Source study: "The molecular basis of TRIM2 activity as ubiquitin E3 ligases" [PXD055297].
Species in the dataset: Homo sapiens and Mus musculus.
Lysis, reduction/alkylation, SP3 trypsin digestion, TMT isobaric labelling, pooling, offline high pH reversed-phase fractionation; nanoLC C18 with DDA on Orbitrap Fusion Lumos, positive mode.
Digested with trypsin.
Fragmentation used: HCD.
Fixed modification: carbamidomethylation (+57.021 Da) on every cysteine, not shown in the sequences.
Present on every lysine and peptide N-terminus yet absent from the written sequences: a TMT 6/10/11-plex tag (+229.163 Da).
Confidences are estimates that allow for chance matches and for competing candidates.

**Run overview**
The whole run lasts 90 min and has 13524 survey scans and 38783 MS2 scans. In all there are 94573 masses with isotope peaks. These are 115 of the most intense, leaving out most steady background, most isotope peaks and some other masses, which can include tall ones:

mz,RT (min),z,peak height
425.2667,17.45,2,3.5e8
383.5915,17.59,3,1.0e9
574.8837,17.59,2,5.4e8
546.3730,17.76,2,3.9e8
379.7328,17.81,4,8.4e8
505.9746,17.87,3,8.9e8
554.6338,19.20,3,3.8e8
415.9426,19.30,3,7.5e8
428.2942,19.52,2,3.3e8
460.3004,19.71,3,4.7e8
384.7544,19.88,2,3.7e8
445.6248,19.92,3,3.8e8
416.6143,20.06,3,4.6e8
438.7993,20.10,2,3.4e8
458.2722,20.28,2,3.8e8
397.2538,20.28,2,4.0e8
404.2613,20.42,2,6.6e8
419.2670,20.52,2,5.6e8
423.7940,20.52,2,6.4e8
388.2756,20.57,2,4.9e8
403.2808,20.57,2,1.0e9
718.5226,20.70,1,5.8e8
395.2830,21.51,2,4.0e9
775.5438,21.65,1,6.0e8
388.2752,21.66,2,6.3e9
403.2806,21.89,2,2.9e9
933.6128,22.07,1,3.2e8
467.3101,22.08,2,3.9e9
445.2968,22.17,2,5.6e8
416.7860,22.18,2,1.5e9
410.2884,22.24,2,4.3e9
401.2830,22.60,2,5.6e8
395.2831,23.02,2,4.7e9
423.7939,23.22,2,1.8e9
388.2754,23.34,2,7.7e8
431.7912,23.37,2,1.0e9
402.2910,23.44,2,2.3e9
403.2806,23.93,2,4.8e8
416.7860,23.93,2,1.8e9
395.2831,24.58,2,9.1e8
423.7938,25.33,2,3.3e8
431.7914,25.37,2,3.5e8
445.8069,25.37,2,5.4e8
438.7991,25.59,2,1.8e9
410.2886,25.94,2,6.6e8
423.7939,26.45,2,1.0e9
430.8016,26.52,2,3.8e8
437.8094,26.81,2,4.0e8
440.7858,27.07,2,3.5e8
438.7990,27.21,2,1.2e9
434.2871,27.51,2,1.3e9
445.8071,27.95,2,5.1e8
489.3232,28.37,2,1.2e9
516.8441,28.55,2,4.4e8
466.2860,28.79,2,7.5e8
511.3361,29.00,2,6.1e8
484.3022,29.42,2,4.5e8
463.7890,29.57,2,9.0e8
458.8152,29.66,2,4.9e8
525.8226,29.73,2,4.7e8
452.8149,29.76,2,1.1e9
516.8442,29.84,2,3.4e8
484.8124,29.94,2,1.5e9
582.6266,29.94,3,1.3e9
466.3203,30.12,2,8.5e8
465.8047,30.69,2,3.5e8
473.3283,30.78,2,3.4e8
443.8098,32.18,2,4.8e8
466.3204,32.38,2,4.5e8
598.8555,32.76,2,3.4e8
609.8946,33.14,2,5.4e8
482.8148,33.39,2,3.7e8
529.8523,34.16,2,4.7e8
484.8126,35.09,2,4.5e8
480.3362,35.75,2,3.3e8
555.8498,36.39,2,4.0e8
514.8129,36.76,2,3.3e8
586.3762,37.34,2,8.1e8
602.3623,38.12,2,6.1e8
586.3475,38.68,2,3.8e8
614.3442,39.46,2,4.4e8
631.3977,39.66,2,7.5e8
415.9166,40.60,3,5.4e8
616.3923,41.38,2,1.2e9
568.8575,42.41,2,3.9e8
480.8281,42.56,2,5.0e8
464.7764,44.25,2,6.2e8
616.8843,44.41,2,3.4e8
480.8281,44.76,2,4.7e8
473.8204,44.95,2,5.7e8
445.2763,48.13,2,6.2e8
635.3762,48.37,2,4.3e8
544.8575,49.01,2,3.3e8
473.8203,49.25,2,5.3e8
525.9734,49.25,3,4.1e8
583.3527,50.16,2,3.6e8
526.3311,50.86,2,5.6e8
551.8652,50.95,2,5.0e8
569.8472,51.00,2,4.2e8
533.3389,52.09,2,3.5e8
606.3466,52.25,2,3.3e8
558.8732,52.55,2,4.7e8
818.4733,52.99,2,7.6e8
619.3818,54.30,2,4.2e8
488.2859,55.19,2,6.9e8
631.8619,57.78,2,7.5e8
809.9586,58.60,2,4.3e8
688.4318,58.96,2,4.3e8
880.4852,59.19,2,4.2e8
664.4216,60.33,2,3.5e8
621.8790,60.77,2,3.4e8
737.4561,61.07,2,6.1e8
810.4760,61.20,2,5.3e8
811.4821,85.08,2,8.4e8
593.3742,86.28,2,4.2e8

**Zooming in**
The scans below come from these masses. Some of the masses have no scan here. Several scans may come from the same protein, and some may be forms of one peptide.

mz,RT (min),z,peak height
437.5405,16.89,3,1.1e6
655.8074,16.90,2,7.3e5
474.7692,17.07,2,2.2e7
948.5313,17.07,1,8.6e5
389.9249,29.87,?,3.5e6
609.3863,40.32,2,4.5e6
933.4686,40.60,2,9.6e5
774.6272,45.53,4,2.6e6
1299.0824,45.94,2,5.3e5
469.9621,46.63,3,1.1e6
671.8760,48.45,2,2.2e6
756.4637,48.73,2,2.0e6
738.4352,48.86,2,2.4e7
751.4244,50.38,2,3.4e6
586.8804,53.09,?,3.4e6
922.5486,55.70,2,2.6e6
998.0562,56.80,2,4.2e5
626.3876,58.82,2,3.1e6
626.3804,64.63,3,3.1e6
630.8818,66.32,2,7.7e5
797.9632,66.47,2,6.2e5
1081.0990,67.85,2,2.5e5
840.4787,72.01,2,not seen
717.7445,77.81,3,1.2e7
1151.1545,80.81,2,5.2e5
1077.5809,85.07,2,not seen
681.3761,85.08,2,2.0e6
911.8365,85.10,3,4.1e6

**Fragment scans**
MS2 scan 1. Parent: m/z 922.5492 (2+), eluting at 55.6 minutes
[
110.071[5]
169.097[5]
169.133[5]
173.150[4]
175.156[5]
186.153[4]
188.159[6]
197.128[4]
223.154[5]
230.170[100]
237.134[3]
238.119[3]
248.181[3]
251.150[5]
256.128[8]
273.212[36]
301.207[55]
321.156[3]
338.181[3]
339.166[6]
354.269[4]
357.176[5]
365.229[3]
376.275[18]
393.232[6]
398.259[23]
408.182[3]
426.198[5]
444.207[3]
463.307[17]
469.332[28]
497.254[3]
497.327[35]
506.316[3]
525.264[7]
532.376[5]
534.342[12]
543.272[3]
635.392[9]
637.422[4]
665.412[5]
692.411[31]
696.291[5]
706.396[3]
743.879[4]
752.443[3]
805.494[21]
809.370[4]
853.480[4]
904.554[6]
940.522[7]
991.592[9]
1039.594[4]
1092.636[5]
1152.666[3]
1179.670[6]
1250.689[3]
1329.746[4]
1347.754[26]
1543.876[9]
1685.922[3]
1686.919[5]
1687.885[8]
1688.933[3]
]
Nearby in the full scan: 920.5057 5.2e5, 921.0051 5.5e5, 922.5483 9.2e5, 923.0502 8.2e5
Peak annotations: {"376.28": "y1 +K", "463.31": "y2 +S", "534.34": "y3 +A", "635.39": "y4 +T", "692.41": "y5 +G", "805.49": "y6 +L", "904.55": "y7 +V", "991.59": "y8 +S", "1092.64": "y9 +T", "1179.67": "y10 +S", "1250.69": "y11 +A", "1347.75": "y12 +P", "1543.88": "y14 +PV", "301.21": "b1 +A", "398.26": "b2 +P", "497.33": "b3 +V", "665.41": "b5 +PA", "752.44": "b6 +S", "853.48": "b7 +T", "940.52": "b8 +S", "1039.59": "b9 +V", "1152.67": "b10 +L", "1329.75": "y12-H2O", "273.21": "a1", "469.33": "a3", "637.42": "a5", "169.10": "int PA", "169.13": "int PV-CO", "197.13": "int PV", "238.12": "int PAS-H2O", "256.13": "int PAS", "357.18": "int PAST", "444.21": "int PASTS", "543.27": "int PASTSV", "230.17": "cleaved tag"}
Best candidate: APVPASTSVLGTASK (99%)

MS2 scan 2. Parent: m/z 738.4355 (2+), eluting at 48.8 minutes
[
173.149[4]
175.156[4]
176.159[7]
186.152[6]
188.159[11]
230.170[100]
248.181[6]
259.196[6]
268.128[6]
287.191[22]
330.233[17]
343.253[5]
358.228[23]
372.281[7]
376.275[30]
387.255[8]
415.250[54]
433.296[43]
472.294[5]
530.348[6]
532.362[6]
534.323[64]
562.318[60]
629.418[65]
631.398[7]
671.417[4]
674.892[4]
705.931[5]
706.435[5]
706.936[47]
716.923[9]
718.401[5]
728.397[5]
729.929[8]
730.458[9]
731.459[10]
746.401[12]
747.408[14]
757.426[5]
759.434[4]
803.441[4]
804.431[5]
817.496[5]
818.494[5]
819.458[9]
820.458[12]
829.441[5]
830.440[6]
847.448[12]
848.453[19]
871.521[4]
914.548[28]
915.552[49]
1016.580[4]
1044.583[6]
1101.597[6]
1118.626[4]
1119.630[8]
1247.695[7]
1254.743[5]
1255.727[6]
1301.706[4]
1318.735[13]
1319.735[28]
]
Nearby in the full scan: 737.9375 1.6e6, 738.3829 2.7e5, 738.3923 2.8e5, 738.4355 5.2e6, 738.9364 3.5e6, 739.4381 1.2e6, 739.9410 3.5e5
Peak annotations: {"376.28": "y1 +K", "433.30": "y2 +G", "532.36": "y3 +V", "629.42": "y4 +P", "730.46": "y5 +T", "817.50": "y6 +S", "914.55": "y7 +P", "287.19": "b1 +G", "358.23": "b2 +A", "415.25": "b3 +G", "562.32": "b4 +F", "746.40": "b6 +PS", "847.45": "b7 +T", "1044.58": "y8-NH3", "728.40": "b6-H2O", "829.44": "b7-H2O", "259.20": "a1", "330.23": "a2", "387.26": "a3", "534.32": "a4", "819.46": "a7", "230.17": "cleaved tag"}
Best candidate: GAGFPSTPVGK (99%)

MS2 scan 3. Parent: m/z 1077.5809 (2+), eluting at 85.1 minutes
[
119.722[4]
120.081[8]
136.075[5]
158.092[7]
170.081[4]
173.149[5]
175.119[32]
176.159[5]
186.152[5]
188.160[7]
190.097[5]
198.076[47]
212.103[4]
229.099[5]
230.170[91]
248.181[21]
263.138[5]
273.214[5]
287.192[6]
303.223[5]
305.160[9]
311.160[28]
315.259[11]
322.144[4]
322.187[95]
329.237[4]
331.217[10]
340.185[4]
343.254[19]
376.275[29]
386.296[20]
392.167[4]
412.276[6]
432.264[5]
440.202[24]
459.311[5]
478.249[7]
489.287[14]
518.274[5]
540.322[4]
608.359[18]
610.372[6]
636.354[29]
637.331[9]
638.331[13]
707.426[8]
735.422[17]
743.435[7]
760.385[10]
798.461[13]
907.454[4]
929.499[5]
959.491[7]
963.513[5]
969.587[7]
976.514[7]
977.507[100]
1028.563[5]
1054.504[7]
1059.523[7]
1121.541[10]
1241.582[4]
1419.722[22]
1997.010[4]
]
Peak annotations: {"175.12": "y1 +R", "743.44": "y7", "929.50": "y9 +GE", "1028.56": "y10 +V", "1419.72": "y13 +PMY", "331.22": "b1 +T", "432.26": "b2 +T", "489.29": "b3 +G", "636.35": "b4 +F", "735.42": "b5 +V", "963.51": "b7 +PM", "158.09": "y1-NH3", "303.22": "a1", "608.36": "a4", "707.43": "a5", "120.08": "Imm-F", "136.08": "Imm-Y", "230.17": "cleaved tag"}
Best candidate: TTGFVPMYVGEVSPTALR (99%)

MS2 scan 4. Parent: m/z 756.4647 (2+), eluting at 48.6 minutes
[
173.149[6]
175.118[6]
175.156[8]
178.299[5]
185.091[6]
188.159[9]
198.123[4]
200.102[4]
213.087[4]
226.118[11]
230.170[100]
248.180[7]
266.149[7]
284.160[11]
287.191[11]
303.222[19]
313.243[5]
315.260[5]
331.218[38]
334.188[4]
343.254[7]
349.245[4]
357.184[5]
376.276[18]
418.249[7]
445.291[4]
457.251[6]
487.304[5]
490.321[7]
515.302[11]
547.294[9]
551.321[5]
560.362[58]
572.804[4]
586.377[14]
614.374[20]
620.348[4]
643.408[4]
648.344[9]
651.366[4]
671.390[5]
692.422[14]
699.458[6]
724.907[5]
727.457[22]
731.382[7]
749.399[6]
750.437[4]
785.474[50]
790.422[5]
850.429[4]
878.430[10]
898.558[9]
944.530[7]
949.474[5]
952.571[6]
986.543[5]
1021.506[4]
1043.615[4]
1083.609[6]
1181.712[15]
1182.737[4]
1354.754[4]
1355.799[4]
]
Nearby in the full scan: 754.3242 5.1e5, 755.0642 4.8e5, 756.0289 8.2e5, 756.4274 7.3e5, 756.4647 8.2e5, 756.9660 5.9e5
Peak annotations: {"376.28": "y1 +K", "560.36": "y3 +PS", "785.47": "y5 +PQ", "898.56": "y6 +L", "1181.71": "y9 +PSV", "331.22": "b1 +T", "515.30": "b3 +PS", "614.37": "b4 +V", "727.46": "b5 +L", "952.57": "b7 +PQ", "671.39": "y4-NH3", "303.22": "a1", "487.30": "a3", "586.38": "a4", "699.46": "a5", "185.09": "int PS", "198.12": "int PQ-CO", "226.12": "int PQ", "266.15": "int PSV-H2O", "284.16": "int PSV", "230.17": "cleaved tag"}
Best candidate: TPSVLPQPSK (99%)

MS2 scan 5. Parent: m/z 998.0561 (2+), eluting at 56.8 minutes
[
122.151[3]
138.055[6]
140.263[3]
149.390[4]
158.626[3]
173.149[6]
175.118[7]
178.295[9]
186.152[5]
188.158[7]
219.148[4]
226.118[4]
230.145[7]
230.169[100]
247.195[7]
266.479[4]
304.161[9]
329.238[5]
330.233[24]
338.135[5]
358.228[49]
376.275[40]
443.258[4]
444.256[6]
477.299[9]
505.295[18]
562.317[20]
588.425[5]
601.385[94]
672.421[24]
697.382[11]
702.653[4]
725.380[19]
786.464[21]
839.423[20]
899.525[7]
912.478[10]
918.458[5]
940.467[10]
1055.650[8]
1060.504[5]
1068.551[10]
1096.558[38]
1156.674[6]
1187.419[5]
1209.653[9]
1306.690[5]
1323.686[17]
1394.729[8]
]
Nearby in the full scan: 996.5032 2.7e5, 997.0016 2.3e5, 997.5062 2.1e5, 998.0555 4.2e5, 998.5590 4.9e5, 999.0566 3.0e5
Peak annotations: {"376.28": "y1 +K", "601.39": "y3 +PQ", "672.42": "y4 +A", "786.46": "y5 +N", "358.23": "b1 +Q", "505.30": "b2 +F", "562.32": "b3 +G", "725.38": "b4 +Y", "839.42": "b5 +N", "940.47": "b6 +T", "1096.56": "b8 +GV", "1209.65": "b9 +I", "1323.69": "b10 +N", "1394.73": "b11 +A", "330.23": "a1", "477.30": "a2", "697.38": "a4", "912.48": "a6", "226.12": "int PQ", "230.17": "cleaved tag"}
Best candidate: QFGYNTGVINAPQK (99%)

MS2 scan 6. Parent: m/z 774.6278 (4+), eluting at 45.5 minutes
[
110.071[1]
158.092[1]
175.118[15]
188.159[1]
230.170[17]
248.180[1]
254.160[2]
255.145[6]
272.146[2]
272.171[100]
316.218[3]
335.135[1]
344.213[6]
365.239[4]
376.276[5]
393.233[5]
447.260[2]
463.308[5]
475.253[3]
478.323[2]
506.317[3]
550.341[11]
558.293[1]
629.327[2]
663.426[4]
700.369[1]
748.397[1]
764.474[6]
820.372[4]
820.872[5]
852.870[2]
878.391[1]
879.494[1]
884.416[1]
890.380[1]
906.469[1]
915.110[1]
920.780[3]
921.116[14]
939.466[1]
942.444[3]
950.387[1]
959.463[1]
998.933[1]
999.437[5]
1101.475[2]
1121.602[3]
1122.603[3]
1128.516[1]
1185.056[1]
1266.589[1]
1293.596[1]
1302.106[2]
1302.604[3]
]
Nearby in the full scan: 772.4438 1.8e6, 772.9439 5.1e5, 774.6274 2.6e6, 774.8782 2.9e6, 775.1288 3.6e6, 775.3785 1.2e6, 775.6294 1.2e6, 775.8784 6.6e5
Peak annotations: no ion series assigned
Best candidate: unidentified

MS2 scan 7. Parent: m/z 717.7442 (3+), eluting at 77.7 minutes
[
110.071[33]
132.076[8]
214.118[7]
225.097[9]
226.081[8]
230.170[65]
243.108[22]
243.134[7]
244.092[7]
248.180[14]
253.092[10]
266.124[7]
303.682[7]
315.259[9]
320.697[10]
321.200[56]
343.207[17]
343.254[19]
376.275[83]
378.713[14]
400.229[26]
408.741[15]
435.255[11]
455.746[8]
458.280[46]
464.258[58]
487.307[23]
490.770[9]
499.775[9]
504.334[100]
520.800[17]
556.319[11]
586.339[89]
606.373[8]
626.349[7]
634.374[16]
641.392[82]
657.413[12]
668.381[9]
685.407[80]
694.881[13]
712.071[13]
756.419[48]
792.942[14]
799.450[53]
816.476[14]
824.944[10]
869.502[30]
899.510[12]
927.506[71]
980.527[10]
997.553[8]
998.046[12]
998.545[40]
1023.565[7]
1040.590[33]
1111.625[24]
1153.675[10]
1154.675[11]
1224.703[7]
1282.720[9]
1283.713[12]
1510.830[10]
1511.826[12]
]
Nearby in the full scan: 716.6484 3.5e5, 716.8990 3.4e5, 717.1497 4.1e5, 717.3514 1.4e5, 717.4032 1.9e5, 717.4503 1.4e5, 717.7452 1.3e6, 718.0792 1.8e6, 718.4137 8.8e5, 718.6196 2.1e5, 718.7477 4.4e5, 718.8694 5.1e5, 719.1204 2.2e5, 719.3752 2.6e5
Peak annotations: {"376.28": "y1 +K", "504.33": "y2 +Q", "641.39": "y3 +H", "321.20": "y3++", "756.42": "y4 +D", "378.71": "y4++", "869.50": "y5 +L", "435.26": "y5++", "998.55": "y6 +E", "499.78": "y6++", "1111.63": "y7 +L", "556.32": "y7++", "1224.70": "y8 +L", "343.25": "b1 +I", "458.28": "b2 +D", "586.34": "b3 +Q", "685.41": "b4 +V", "799.45": "b5 +N", "927.51": "b6 +Q", "1040.59": "b7 +L", "1153.68": "b8 +L", "1282.72": "b9 +E", "1510.83": "b11 +LD", "487.31": "y2-NH3", "980.53": "y6-H2O", "490.77": "y6-H2O++", "668.38": "b4-NH3", "1023.57": "b7-NH3", "315.26": "a1", "657.41": "a4", "899.51": "a6", "712.07": "parent-NH3+++", "214.12": "int VN", "225.10": "int DH-CO", "243.11": "int NQ", "243.13": "int LE", "244.09": "int DQ", "253.09": "int DH", "266.12": "int HQ", "110.07": "Imm-H", "230.17": "cleaved tag", "1154.68": "b8 iso1", "1283.71": "b9 iso1", "1511.83": "b11 iso1"}
Best candidate: IDQVNQLLELDHQK (99%)

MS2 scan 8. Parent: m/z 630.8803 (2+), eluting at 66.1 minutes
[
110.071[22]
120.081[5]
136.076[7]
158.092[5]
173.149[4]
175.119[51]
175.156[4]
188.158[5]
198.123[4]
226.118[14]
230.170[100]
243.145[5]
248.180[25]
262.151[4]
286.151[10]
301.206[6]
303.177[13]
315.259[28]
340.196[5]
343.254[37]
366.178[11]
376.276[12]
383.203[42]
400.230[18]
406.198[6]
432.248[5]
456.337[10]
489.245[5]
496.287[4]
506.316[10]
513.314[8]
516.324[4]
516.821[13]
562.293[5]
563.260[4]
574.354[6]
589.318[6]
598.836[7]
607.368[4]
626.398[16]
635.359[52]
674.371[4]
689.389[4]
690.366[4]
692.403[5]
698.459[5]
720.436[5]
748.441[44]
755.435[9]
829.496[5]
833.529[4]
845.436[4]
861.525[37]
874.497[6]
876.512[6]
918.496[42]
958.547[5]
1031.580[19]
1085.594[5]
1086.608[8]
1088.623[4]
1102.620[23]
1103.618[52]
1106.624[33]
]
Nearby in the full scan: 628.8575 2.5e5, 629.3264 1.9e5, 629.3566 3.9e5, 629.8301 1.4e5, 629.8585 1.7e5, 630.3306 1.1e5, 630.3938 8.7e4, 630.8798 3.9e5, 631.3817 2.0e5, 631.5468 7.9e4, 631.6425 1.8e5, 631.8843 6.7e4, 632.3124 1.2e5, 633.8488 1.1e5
Peak annotations: {"175.12": "y1 +R", "303.18": "y2 +Q", "400.23": "y3 +P", "513.31": "y4 +L", "626.40": "y5 +I", "755.44": "y6 +E", "918.50": "y7 +Y", "343.25": "b1 +I", "506.32": "b2 +Y", "635.36": "b3 +E", "748.44": "b4 +I", "861.53": "b5 +L", "158.09": "y1-NH3", "286.15": "y2-NH3", "383.20": "y3-NH3", "496.29": "y4-NH3", "315.26": "a1", "607.37": "a3", "833.53": "a5", "198.12": "int PQ-CO", "226.12": "int PQ", "406.20": "int YEI", "136.08": "Imm-Y", "230.17": "cleaved tag"}
Best candidate: IYEILPQR (99%)
Apparently also in the isolation window: LLIEMEQR (2+, m/z 630.86): b2 456.34, y4 563.26, b4 698.46, b6 958.55, b7 1086.61

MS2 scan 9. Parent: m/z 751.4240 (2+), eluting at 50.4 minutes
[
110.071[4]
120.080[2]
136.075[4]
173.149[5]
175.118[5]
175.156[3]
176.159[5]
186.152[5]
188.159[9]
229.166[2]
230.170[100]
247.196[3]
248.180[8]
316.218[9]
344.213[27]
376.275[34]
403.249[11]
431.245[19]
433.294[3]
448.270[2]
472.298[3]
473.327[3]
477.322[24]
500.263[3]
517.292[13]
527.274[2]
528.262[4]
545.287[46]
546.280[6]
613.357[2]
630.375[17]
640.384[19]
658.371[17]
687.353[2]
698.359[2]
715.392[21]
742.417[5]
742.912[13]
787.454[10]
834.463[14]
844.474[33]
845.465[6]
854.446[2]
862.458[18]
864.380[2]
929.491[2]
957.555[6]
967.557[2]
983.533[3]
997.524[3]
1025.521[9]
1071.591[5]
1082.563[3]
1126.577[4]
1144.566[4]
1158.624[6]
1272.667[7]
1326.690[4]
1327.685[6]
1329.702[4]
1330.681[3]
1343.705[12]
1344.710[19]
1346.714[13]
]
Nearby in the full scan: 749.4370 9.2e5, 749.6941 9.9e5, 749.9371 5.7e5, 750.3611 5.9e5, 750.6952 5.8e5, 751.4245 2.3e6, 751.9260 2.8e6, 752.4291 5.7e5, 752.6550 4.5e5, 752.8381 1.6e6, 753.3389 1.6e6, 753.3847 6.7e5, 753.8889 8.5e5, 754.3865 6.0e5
Peak annotations: {"376.28": "y1 +K", "477.32": "y2 +T", "640.38": "y3 +Y", "787.45": "y4 +F", "844.47": "y5 +G", "957.56": "y6 +I", "1158.62": "y8 +SN", "344.21": "b1 +N", "431.25": "b2 +S", "545.29": "b3 +N", "658.37": "b4 +I", "715.39": "b5 +G", "862.46": "b6 +F", "1025.52": "b7 +Y", "1126.58": "b8 +T", "527.27": "b3-H2O", "528.26": "b3-NH3", "698.36": "b5-NH3", "316.22": "a1", "403.25": "a2", "517.29": "a3", "630.38": "a4", "834.46": "a6", "997.52": "a7", "742.42": "parent-H2O++", "742.91": "parent-NH3++", "120.08": "Imm-F", "136.08": "Imm-Y", "230.17": "cleaved tag"}
Best candidate: NSNIGFYTK (99%)

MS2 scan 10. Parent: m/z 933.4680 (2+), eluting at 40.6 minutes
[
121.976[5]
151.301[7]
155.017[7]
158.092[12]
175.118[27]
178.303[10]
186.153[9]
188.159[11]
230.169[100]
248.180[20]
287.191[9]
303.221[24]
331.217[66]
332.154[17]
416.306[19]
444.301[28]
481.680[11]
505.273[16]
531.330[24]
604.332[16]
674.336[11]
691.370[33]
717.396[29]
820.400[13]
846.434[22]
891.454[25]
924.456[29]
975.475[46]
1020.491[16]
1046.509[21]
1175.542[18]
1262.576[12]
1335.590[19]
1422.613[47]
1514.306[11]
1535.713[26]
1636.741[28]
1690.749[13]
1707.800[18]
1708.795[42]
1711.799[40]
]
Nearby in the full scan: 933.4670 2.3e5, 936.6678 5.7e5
Peak annotations: {"175.12": "y1 +R", "505.27": "y5", "604.33": "y6 +V", "691.37": "y7 +S", "820.40": "y8 +E", "891.45": "y9 +A", "1020.49": "y10 +E", "1335.59": "y13 +GEE", "1422.61": "y14 +S", "1535.71": "y15 +L", "331.22": "b1 +T", "444.30": "b2 +L", "531.33": "b3 +S", "717.40": "b5 +GE", "846.43": "b6 +E", "975.48": "b7 +E", "1046.51": "b8 +A", "1175.54": "b9 +E", "1262.58": "b10 +S", "158.09": "y1-NH3", "332.15": "y3-NH3", "674.34": "y7-NH3", "303.22": "a1", "416.31": "a2", "924.46": "parent-H2O++", "230.17": "cleaved tag"}
Best candidate: TLSGEEEAESVGVSSR (99%)

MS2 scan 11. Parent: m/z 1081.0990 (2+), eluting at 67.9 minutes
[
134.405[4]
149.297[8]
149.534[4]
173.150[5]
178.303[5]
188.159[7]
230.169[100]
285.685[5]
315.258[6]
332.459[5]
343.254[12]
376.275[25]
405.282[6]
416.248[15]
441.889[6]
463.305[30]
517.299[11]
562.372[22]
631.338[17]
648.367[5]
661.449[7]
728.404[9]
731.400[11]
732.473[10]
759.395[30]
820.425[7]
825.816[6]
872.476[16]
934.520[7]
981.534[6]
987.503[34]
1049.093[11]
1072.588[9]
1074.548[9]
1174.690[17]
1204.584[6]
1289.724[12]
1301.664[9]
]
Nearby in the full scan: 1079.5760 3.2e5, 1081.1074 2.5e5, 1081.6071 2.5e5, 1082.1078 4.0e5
Peak annotations: {"376.28": "y1 +K", "463.31": "y2 +S", "562.37": "y3 +V", "661.45": "y4 +V", "732.47": "y5 +A", "1174.69": "y9", "1289.72": "y10 +N(deam)", "416.25": "b1 +W", "517.30": "b2 +T", "631.34": "b3 +N", "759.40": "b4 +Q", "872.48": "b5 +L", "987.50": "b6 +N(deam)", "1074.55": "b7 +S", "1301.66": "b9 +LN", "731.40": "a4", "1072.59": "parent-NH3++", "230.17": "cleaved tag"}
Best candidate: WTNQLN(deam)SLNQAVVSK (90%)

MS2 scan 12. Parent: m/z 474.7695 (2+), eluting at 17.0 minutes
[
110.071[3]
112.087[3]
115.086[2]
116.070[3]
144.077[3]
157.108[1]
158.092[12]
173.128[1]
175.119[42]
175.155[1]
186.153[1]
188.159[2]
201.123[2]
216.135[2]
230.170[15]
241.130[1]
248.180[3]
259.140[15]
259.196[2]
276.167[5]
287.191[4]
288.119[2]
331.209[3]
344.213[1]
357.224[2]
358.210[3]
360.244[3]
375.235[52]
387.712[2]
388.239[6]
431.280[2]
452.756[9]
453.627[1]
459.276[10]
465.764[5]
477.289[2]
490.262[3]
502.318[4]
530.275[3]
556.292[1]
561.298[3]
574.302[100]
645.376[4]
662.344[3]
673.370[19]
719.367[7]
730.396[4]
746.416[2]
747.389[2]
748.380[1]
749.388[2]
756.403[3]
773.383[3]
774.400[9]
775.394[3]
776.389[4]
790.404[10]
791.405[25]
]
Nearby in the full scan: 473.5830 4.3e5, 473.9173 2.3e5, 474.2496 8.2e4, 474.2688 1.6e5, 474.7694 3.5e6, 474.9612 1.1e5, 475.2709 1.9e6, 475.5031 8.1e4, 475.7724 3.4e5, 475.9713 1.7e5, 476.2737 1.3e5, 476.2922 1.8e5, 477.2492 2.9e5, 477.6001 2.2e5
Peak annotations: {"175.12": "y1 +R", "276.17": "y2 +T", "375.24": "y3 +V", "490.26": "y4 +D", "561.30": "y5 +A", "662.34": "y6 +T", "287.19": "b1 +G", "388.24": "b2 +T", "459.28": "b3 +A", "574.30": "b4 +D", "673.37": "b5 +V", "157.11": "y1-H2O", "158.09": "y1-NH3", "259.14": "y2-NH3", "357.22": "y3-H2O", "358.21": "y3-NH3", "556.29": "b4-H2O", "756.40": "b6-H2O", "259.20": "a1", "360.24": "a2", "431.28": "a3", "645.38": "a5", "465.76": "parent-H2O++", "173.13": "int VT-CO", "201.12": "int VT", "288.12": "int TAD", "112.09": "Imm-R-NH3", "230.17": "cleaved tag"}
Best candidate: GTADVTR (99%)

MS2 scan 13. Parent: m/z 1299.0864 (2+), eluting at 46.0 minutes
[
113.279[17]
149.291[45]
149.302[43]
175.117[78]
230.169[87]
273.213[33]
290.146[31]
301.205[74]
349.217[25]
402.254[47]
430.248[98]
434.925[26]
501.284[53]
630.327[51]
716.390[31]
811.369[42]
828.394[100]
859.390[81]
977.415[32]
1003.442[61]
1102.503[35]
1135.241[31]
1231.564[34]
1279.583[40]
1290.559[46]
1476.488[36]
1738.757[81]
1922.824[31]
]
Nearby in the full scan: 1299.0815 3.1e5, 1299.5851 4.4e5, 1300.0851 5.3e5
Peak annotations: no ion series assigned
Best candidate: not identified

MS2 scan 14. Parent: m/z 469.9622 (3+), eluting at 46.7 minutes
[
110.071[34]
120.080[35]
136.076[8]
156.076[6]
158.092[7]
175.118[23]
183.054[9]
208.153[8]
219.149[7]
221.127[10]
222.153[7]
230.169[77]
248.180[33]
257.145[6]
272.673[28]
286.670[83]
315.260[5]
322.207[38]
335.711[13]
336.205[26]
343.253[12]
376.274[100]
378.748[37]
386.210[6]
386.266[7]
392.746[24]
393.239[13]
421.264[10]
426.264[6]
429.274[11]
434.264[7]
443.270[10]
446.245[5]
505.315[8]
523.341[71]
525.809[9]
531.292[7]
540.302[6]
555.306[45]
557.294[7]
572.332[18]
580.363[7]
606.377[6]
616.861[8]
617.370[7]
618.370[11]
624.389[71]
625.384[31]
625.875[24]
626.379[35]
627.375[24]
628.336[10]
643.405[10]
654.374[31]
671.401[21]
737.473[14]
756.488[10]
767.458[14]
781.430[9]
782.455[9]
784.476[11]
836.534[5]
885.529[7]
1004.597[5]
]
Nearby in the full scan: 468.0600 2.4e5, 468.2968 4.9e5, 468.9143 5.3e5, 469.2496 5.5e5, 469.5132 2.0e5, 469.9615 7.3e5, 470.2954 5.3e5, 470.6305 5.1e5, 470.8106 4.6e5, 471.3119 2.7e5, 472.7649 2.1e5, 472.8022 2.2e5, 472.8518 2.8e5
Peak annotations: {"376.27": "y1 +K", "523.34": "y2 +F", "624.39": "y3 +T", "737.47": "y4 +L", "836.53": "y5 +V", "386.27": "b1 +R", "572.33": "b3 +GE", "286.67": "b3++", "671.40": "b4 +V", "336.21": "b4++", "392.75": "b5++ +L", "885.53": "b6 +T", "443.27": "b6++", "606.38": "y3-H2O", "1004.60": "y7-H2O", "426.26": "b2-NH3", "555.31": "b3-NH3", "654.37": "b4-NH3", "767.46": "b5-NH3", "434.26": "b6-H2O++", "643.41": "a4", "120.08": "Imm-F", "230.17": "cleaved tag"}
Best candidate: RGEVLTFK (99%)

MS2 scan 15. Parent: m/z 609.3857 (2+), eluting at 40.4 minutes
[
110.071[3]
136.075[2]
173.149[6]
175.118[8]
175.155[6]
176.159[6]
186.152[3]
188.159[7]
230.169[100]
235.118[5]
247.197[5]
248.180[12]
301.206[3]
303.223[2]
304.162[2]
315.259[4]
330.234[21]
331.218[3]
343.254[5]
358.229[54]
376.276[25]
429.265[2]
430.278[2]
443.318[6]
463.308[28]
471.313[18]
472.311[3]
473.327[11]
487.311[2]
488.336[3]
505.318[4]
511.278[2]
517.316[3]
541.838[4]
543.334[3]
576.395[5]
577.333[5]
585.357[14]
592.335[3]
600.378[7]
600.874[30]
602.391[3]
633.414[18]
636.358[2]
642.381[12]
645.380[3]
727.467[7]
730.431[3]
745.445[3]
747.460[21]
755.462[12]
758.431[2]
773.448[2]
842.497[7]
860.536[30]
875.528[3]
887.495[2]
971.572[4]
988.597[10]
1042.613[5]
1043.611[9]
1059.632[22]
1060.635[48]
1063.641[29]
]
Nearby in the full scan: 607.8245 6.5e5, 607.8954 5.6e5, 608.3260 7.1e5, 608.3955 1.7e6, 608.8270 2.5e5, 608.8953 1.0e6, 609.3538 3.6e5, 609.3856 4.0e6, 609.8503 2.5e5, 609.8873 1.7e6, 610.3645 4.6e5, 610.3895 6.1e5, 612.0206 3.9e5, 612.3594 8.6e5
Peak annotations: {"376.28": "y1 +K", "463.31": "y2 +S", "576.40": "y3 +L", "633.41": "y4 +G", "747.46": "y5 +N", "860.54": "y6 +L", "358.23": "b1 +Q", "471.31": "b2 +L", "585.36": "b3 +N", "642.38": "b4 +G", "755.46": "b5 +L", "842.50": "b6 +S", "730.43": "y5-NH3", "330.23": "a1", "443.32": "a2", "727.47": "a5", "600.38": "parent-H2O++", "600.87": "parent-NH3++", "230.17": "cleaved tag"}
Best candidate: QLNGLSK (99%)

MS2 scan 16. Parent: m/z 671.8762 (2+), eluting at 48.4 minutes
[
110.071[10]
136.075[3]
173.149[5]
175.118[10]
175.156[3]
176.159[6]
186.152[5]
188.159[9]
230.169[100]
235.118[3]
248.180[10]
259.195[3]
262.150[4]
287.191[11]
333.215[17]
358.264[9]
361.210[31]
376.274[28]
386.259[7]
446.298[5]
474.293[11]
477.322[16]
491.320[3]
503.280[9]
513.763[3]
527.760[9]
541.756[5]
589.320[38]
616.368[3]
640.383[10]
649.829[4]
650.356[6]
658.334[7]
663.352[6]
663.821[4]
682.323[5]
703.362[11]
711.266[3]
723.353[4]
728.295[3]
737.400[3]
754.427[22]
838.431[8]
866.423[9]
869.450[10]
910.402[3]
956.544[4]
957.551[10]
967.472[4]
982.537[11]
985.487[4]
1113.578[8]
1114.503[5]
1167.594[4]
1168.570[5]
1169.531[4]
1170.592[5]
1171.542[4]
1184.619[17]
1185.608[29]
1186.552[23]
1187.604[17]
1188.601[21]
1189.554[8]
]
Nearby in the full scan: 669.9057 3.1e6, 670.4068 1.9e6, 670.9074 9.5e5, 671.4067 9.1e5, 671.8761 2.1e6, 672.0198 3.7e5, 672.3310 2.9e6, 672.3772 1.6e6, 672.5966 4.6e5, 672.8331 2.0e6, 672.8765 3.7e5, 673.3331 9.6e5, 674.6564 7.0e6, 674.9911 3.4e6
Peak annotations: {"376.27": "y1 +K", "477.32": "y2 +T", "640.38": "y3 +Y", "754.43": "y4 +N", "869.45": "y5 +D", "982.54": "y6 +L", "361.21": "b1 +M", "474.29": "b2 +L", "589.32": "b3 +D", "703.36": "b4 +N", "866.42": "b5 +Y", "967.47": "b6 +T", "358.26": "y1-H2O", "737.40": "y4-NH3", "333.22": "a1", "446.30": "a2", "838.43": "a5", "136.08": "Imm-Y", "230.17": "cleaved tag"}
Best candidate: MLDNYTK (99%)

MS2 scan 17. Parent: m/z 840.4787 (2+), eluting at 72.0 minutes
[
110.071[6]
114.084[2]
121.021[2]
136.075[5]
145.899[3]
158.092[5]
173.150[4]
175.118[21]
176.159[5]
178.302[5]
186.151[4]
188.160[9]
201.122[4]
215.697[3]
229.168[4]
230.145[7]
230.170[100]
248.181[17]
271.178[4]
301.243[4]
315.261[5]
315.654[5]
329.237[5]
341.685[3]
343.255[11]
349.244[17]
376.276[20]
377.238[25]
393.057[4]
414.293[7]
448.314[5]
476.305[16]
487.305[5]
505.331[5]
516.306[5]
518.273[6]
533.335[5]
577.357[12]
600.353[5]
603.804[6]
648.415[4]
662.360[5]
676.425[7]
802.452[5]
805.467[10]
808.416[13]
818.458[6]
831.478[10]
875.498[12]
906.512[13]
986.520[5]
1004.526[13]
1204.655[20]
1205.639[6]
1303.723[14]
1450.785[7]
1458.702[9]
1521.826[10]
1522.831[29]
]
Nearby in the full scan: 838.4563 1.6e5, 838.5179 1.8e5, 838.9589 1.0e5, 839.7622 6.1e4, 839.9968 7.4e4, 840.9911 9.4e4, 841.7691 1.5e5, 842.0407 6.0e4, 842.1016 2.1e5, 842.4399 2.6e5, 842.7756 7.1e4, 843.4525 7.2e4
Peak annotations: {"175.12": "y1 +R", "875.50": "y9", "1004.53": "y10 +Q(deam)", "1204.66": "y12 +TV", "1303.72": "y13 +V", "377.24": "b1 +F", "476.31": "b2 +V", "577.36": "b3 +T", "676.43": "b4 +V", "805.47": "b5 +Q(deam)", "906.51": "b6 +T", "158.09": "y1-NH3", "271.18": "y2-NH3", "986.52": "y10-H2O", "349.24": "a1", "448.31": "a2", "831.48": "parent-H2O++", "230.17": "cleaved tag"}
Best candidate: FVTVQ(deam)TISGTGALR (99%)

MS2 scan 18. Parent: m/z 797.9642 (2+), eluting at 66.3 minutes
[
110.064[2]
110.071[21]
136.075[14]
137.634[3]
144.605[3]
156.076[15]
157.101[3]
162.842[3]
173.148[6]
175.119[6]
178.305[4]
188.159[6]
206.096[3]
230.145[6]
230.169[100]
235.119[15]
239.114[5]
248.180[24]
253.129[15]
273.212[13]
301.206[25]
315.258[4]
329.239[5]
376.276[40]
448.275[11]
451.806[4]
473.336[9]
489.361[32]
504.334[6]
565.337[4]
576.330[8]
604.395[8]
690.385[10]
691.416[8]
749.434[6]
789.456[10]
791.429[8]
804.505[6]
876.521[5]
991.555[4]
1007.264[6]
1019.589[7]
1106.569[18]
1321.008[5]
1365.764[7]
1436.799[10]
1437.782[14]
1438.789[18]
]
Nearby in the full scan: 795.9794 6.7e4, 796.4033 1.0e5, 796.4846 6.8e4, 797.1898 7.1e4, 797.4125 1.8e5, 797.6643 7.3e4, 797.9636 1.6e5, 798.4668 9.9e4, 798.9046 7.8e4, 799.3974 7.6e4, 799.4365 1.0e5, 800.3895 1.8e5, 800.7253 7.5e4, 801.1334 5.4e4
Peak annotations: {"376.28": "y1 +K", "489.36": "y2 +L", "604.40": "y3 +D", "691.42": "y4 +S", "804.51": "y5 +L", "1019.59": "y7 +NT", "301.21": "b1 +A", "448.28": "b2 +F", "576.33": "b3 +Q", "690.39": "b4 +N", "791.43": "b5 +T", "991.56": "b7 +LS", "1106.57": "b8 +D", "273.21": "a1", "789.46": "parent-NH3++", "230.17": "cleaved tag"}
Best candidate: AFQNTLSDLK (99%)

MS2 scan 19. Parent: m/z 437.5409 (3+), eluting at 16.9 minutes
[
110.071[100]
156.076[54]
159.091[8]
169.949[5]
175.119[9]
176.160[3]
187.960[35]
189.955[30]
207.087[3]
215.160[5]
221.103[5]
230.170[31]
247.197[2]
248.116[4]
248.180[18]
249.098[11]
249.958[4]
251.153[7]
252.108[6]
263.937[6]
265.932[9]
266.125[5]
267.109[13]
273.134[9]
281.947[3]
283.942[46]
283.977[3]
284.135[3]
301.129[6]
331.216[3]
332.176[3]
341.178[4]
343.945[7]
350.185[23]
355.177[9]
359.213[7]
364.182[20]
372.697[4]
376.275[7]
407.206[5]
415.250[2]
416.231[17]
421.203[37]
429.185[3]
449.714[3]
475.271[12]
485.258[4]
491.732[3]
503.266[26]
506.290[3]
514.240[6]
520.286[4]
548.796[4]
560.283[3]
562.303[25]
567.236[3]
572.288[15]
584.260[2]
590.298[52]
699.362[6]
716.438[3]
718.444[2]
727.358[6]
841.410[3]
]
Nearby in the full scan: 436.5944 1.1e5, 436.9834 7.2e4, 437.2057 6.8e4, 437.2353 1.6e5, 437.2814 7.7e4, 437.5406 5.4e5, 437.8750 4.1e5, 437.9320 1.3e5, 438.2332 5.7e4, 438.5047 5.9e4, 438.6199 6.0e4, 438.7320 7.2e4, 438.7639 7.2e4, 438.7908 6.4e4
Peak annotations: {"156.08": "y1 +H", "284.14": "y2 +Q", "584.26": "y4 +NW", "359.21": "b1 +E", "416.23": "b2 +G", "503.27": "b3 +S", "590.30": "b4 +S", "727.36": "b5 +H", "364.18": "b5++", "841.41": "b6 +N", "421.20": "b6++", "514.24": "b7++ +W", "266.13": "y2-H2O", "267.11": "y2-NH3", "567.24": "y4-NH3", "485.26": "b3-H2O", "572.29": "b4-H2O", "355.18": "b5-H2O++", "331.22": "a1", "475.27": "a3", "562.30": "a4", "699.36": "a5", "252.11": "int HN", "273.13": "int NW-CO", "301.13": "int NW", "429.19": "int NWQ", "110.07": "Imm-H", "159.09": "Imm-W", "230.17": "cleaved tag"}
Best candidate: EGSSHNWQH (99%)

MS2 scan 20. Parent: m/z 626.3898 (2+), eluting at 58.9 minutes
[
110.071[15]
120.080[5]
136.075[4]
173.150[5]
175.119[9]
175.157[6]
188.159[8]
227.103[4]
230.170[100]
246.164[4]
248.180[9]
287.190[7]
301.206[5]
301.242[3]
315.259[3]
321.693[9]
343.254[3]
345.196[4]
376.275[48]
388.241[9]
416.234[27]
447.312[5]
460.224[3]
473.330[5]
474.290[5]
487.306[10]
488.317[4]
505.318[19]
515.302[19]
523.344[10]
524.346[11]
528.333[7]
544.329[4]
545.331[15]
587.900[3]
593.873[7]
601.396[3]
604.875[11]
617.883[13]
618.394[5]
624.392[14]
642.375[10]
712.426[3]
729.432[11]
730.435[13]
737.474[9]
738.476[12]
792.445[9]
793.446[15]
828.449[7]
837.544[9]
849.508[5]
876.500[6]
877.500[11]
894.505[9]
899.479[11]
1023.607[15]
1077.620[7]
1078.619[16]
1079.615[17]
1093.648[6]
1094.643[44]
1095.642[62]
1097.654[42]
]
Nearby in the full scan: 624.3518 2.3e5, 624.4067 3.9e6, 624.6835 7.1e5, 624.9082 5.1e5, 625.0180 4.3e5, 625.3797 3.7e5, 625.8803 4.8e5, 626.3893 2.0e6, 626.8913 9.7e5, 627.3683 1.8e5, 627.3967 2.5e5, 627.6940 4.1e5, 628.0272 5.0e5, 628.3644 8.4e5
Against scan 14, the neutral mass is about 156.10 Da lighter. Shared peaks include that scan's y1, y2, y3 and y4. Shifted by that mass: scan 14's b3 to 416.23 (b2 here), b4 to 515.30 (b3 here), b6 to 729.43 (b5 here).
Peak annotations: {"376.28": "y1 +K", "523.34": "y2 +F", "624.39": "y3 +T", "737.47": "y4 +L", "287.19": "b1 +G", "416.23": "b2 +E", "515.30": "b3 +V", "729.43": "b5 +LT", "876.50": "b6 +F", "474.29": "y6-H2O++", "388.24": "a2", "487.31": "a3", "120.08": "Imm-F", "230.17": "cleaved tag"}
Best candidate: GEVLTFK (98%)

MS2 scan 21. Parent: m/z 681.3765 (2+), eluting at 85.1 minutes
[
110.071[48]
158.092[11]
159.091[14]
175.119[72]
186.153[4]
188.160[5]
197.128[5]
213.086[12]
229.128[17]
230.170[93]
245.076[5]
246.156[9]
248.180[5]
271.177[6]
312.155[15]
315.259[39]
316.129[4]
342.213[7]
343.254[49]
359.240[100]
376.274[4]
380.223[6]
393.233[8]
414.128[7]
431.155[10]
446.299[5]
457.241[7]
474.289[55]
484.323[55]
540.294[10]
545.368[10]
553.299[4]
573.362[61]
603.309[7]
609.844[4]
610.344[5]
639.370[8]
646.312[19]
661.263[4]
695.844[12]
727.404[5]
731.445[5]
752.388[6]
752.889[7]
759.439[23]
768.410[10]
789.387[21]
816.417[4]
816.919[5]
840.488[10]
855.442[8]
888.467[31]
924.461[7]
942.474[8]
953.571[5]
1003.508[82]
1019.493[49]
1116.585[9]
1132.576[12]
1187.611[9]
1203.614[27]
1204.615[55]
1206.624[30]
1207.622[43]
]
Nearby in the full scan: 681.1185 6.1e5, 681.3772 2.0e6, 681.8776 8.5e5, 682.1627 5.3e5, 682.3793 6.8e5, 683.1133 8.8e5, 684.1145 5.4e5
Peak annotations: {"175.12": "y1 +R", "246.16": "y2 +A", "359.24": "y3 +L", "603.31": "y5 +ED", "789.39": "y6 +W", "1019.49": "y8 +MV", "343.25": "b1 +I", "474.29": "b2 +M", "573.36": "b3 +V", "759.44": "b4 +W", "1003.51": "b6 +ED", "1116.59": "b7 +L", "158.09": "y1-NH3", "229.13": "y2-NH3", "342.21": "y3-NH3", "457.24": "y4-NH3", "315.26": "a1", "446.30": "a2", "545.37": "a3", "731.45": "a4", "245.08": "int ED", "316.13": "int WE", "431.16": "int WED", "159.09": "Imm-W", "230.17": "cleaved tag"}
Best candidate: IMVWEDLAR (99%)

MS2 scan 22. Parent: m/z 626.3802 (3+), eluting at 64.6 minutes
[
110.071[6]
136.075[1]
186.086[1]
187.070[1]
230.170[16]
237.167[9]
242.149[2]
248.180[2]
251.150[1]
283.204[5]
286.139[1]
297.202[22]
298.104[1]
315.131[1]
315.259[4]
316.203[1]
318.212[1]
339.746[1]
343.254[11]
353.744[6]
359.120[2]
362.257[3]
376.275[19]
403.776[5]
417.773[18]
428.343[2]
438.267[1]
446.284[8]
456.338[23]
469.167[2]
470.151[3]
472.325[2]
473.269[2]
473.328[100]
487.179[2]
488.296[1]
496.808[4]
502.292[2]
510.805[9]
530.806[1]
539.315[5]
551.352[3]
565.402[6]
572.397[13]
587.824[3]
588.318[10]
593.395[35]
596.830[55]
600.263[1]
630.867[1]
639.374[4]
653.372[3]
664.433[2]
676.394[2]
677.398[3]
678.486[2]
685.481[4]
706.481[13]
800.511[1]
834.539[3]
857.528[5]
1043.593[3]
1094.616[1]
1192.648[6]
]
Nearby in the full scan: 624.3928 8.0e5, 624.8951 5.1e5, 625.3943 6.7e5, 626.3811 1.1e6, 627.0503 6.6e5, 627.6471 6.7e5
Peak annotations: {"376.28": "y1 +K", "473.33": "y2 +P", "237.17": "y2++", "572.40": "y3 +V", "685.48": "y4 +I", "800.51": "y5 +D", "857.53": "y6 +G", "1043.59": "y8 +GE", "343.25": "b1 +I", "456.34": "b2 +L", "593.40": "b3 +H", "297.20": "b3++", "706.48": "b4 +L", "353.74": "b4++", "834.54": "b5 +Q", "417.77": "b5++", "446.28": "b6++ +G", "510.81": "b7++ +E", "539.32": "b8++ +G", "1192.65": "b9 +D", "596.83": "b9++", "653.37": "b10++ +I", "502.29": "b7-NH3++", "530.81": "b8-NH3++", "587.82": "b9-H2O++", "588.32": "b9-NH3++", "315.26": "a1", "428.34": "a2", "565.40": "a3", "678.49": "a4", "186.09": "int QG", "187.07": "int GE", "242.15": "int LQ", "251.15": "int LH", "286.14": "int GDI", "315.13": "int QGE", "359.12": "int GEGD", "110.07": "Imm-H", "230.17": "cleaved tag"}
Best candidate: ILHLQGEGDIVPK (99%)

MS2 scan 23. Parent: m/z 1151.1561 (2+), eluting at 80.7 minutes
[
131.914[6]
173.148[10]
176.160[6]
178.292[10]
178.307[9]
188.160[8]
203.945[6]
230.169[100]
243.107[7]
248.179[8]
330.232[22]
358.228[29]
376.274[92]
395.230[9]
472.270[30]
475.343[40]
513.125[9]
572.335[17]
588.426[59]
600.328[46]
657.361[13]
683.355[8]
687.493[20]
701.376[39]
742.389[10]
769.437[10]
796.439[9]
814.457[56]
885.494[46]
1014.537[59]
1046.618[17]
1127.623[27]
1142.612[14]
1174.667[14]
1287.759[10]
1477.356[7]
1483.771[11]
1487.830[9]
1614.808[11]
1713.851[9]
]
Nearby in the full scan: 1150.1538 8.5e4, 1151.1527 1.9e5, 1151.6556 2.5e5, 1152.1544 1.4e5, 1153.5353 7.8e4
Peak annotations: {"376.27": "y1 +K", "475.34": "y2 +V", "588.43": "y3 +L", "687.49": "y4 +V", "1046.62": "y7 +NNM", "1174.67": "y8 +Q", "1287.76": "y9 +L", "1487.83": "y11 +AE", "358.23": "b1 +Q", "472.27": "b2 +N", "600.33": "b3 +Q", "701.38": "b4 +T", "814.46": "b5 +L", "885.49": "b6 +A", "1014.54": "b7 +E", "1127.62": "b8 +L", "1483.77": "b11 +QNN", "1614.81": "b12 +M", "330.23": "a1", "572.34": "a3", "243.11": "int NQ", "230.17": "cleaved tag"}
Best candidate: QNQTLAELQNNMVLVK (99%)

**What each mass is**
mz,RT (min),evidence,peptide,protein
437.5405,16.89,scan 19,EGSSHNWQH,Got2
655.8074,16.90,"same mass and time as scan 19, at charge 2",EGSSHNWQH,Got2
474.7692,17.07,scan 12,GTADVTR,Slc2a1
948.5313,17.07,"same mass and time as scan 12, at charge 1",GTADVTR,Slc2a1
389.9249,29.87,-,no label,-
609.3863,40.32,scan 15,QLNGLSK,Galnt17
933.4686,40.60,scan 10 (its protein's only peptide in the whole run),TLSGEEEAESVGVSSR,Borcs6 (rests on one peptide)
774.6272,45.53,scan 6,no label,-
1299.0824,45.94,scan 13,no label,-
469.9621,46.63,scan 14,RGEVLTFK,Bltp3b (or a close relative)
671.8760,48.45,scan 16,MLDNYTK,Msmo1
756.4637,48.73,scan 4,TPSVLPQPSK,Bltp3b
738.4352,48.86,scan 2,GAGFPSTPVGK,Lsm14b
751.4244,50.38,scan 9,NSNIGFYTK,Galnt17
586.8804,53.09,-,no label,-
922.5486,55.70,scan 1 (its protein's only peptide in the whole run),APVPASTSVLGTASK,Cbl (rests on one peptide)
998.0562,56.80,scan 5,QFGYNTGVINAPQK,Slc2a1
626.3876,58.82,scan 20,GEVLTFK,Bltp3b (or a close relative)
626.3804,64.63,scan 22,ILHLQGEGDIVPK,Kif20a
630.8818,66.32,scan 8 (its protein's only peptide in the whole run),IYEILPQR,Cxxc1 (rests on one peptide)
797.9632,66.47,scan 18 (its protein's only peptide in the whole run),AFQNTLSDLK,Akr1b7 (rests on one peptide)
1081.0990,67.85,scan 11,WTNQLN(deam)SLNQAVVSK,Cops2
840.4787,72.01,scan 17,FVTVQ(deam)TISGTGALR,Got2
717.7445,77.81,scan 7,IDQVNQLLELDHQK,Cops2
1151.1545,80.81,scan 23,QNQTLAELQNNMVLVK,Kif20a
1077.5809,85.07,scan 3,TTGFVPMYVGEVSPTALR,Slc2a1
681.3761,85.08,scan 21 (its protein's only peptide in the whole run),IMVWEDLAR,LOC72520 protein (Q811J2) (rests on one peptide)
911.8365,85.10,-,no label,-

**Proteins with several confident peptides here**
- Scans 3, 5 and 12: 3 peptides of Solute carrier family 2, facilitated glucose transporter member 1 (Slc2a1, P17809). These scans cover residues 25-38, 136-153 and 233-239 of its 492 residues.
- Scans 4, 14 and 20: 3 peptides of Bridge-like lipid transfer protein family member 3B (Bltp3b, A2RSJ4). These scans cover residues 174-181 and 441-450 of its 1457 residues. 2 of the peptides could also come from a close relative.
- Scans 7 and 11: 2 peptides of COP9 signalosome complex subunit 2 (Cops2, P61202). These scans cover residues 402-415 and 427-441 of its 443 residues.
- Scans 9 and 15: 2 peptides of Polypeptide N-acetylgalactosaminyltransferase 17 (Galnt17, Q7TT15). These scans cover residues 77-83 and 387-395 of its 598 residues.
- Scans 17 and 19: 2 peptides of Aspartate aminotransferase, mitochondrial (Got2, P05202). These scans cover residues 126-139 and 365-373 of its 430 residues.
- Scans 22 and 23: 2 peptides of Kinesin-like protein KIF20A (Kif20a, P97329). These scans cover residues 387-399 and 783-798 of its 887 residues.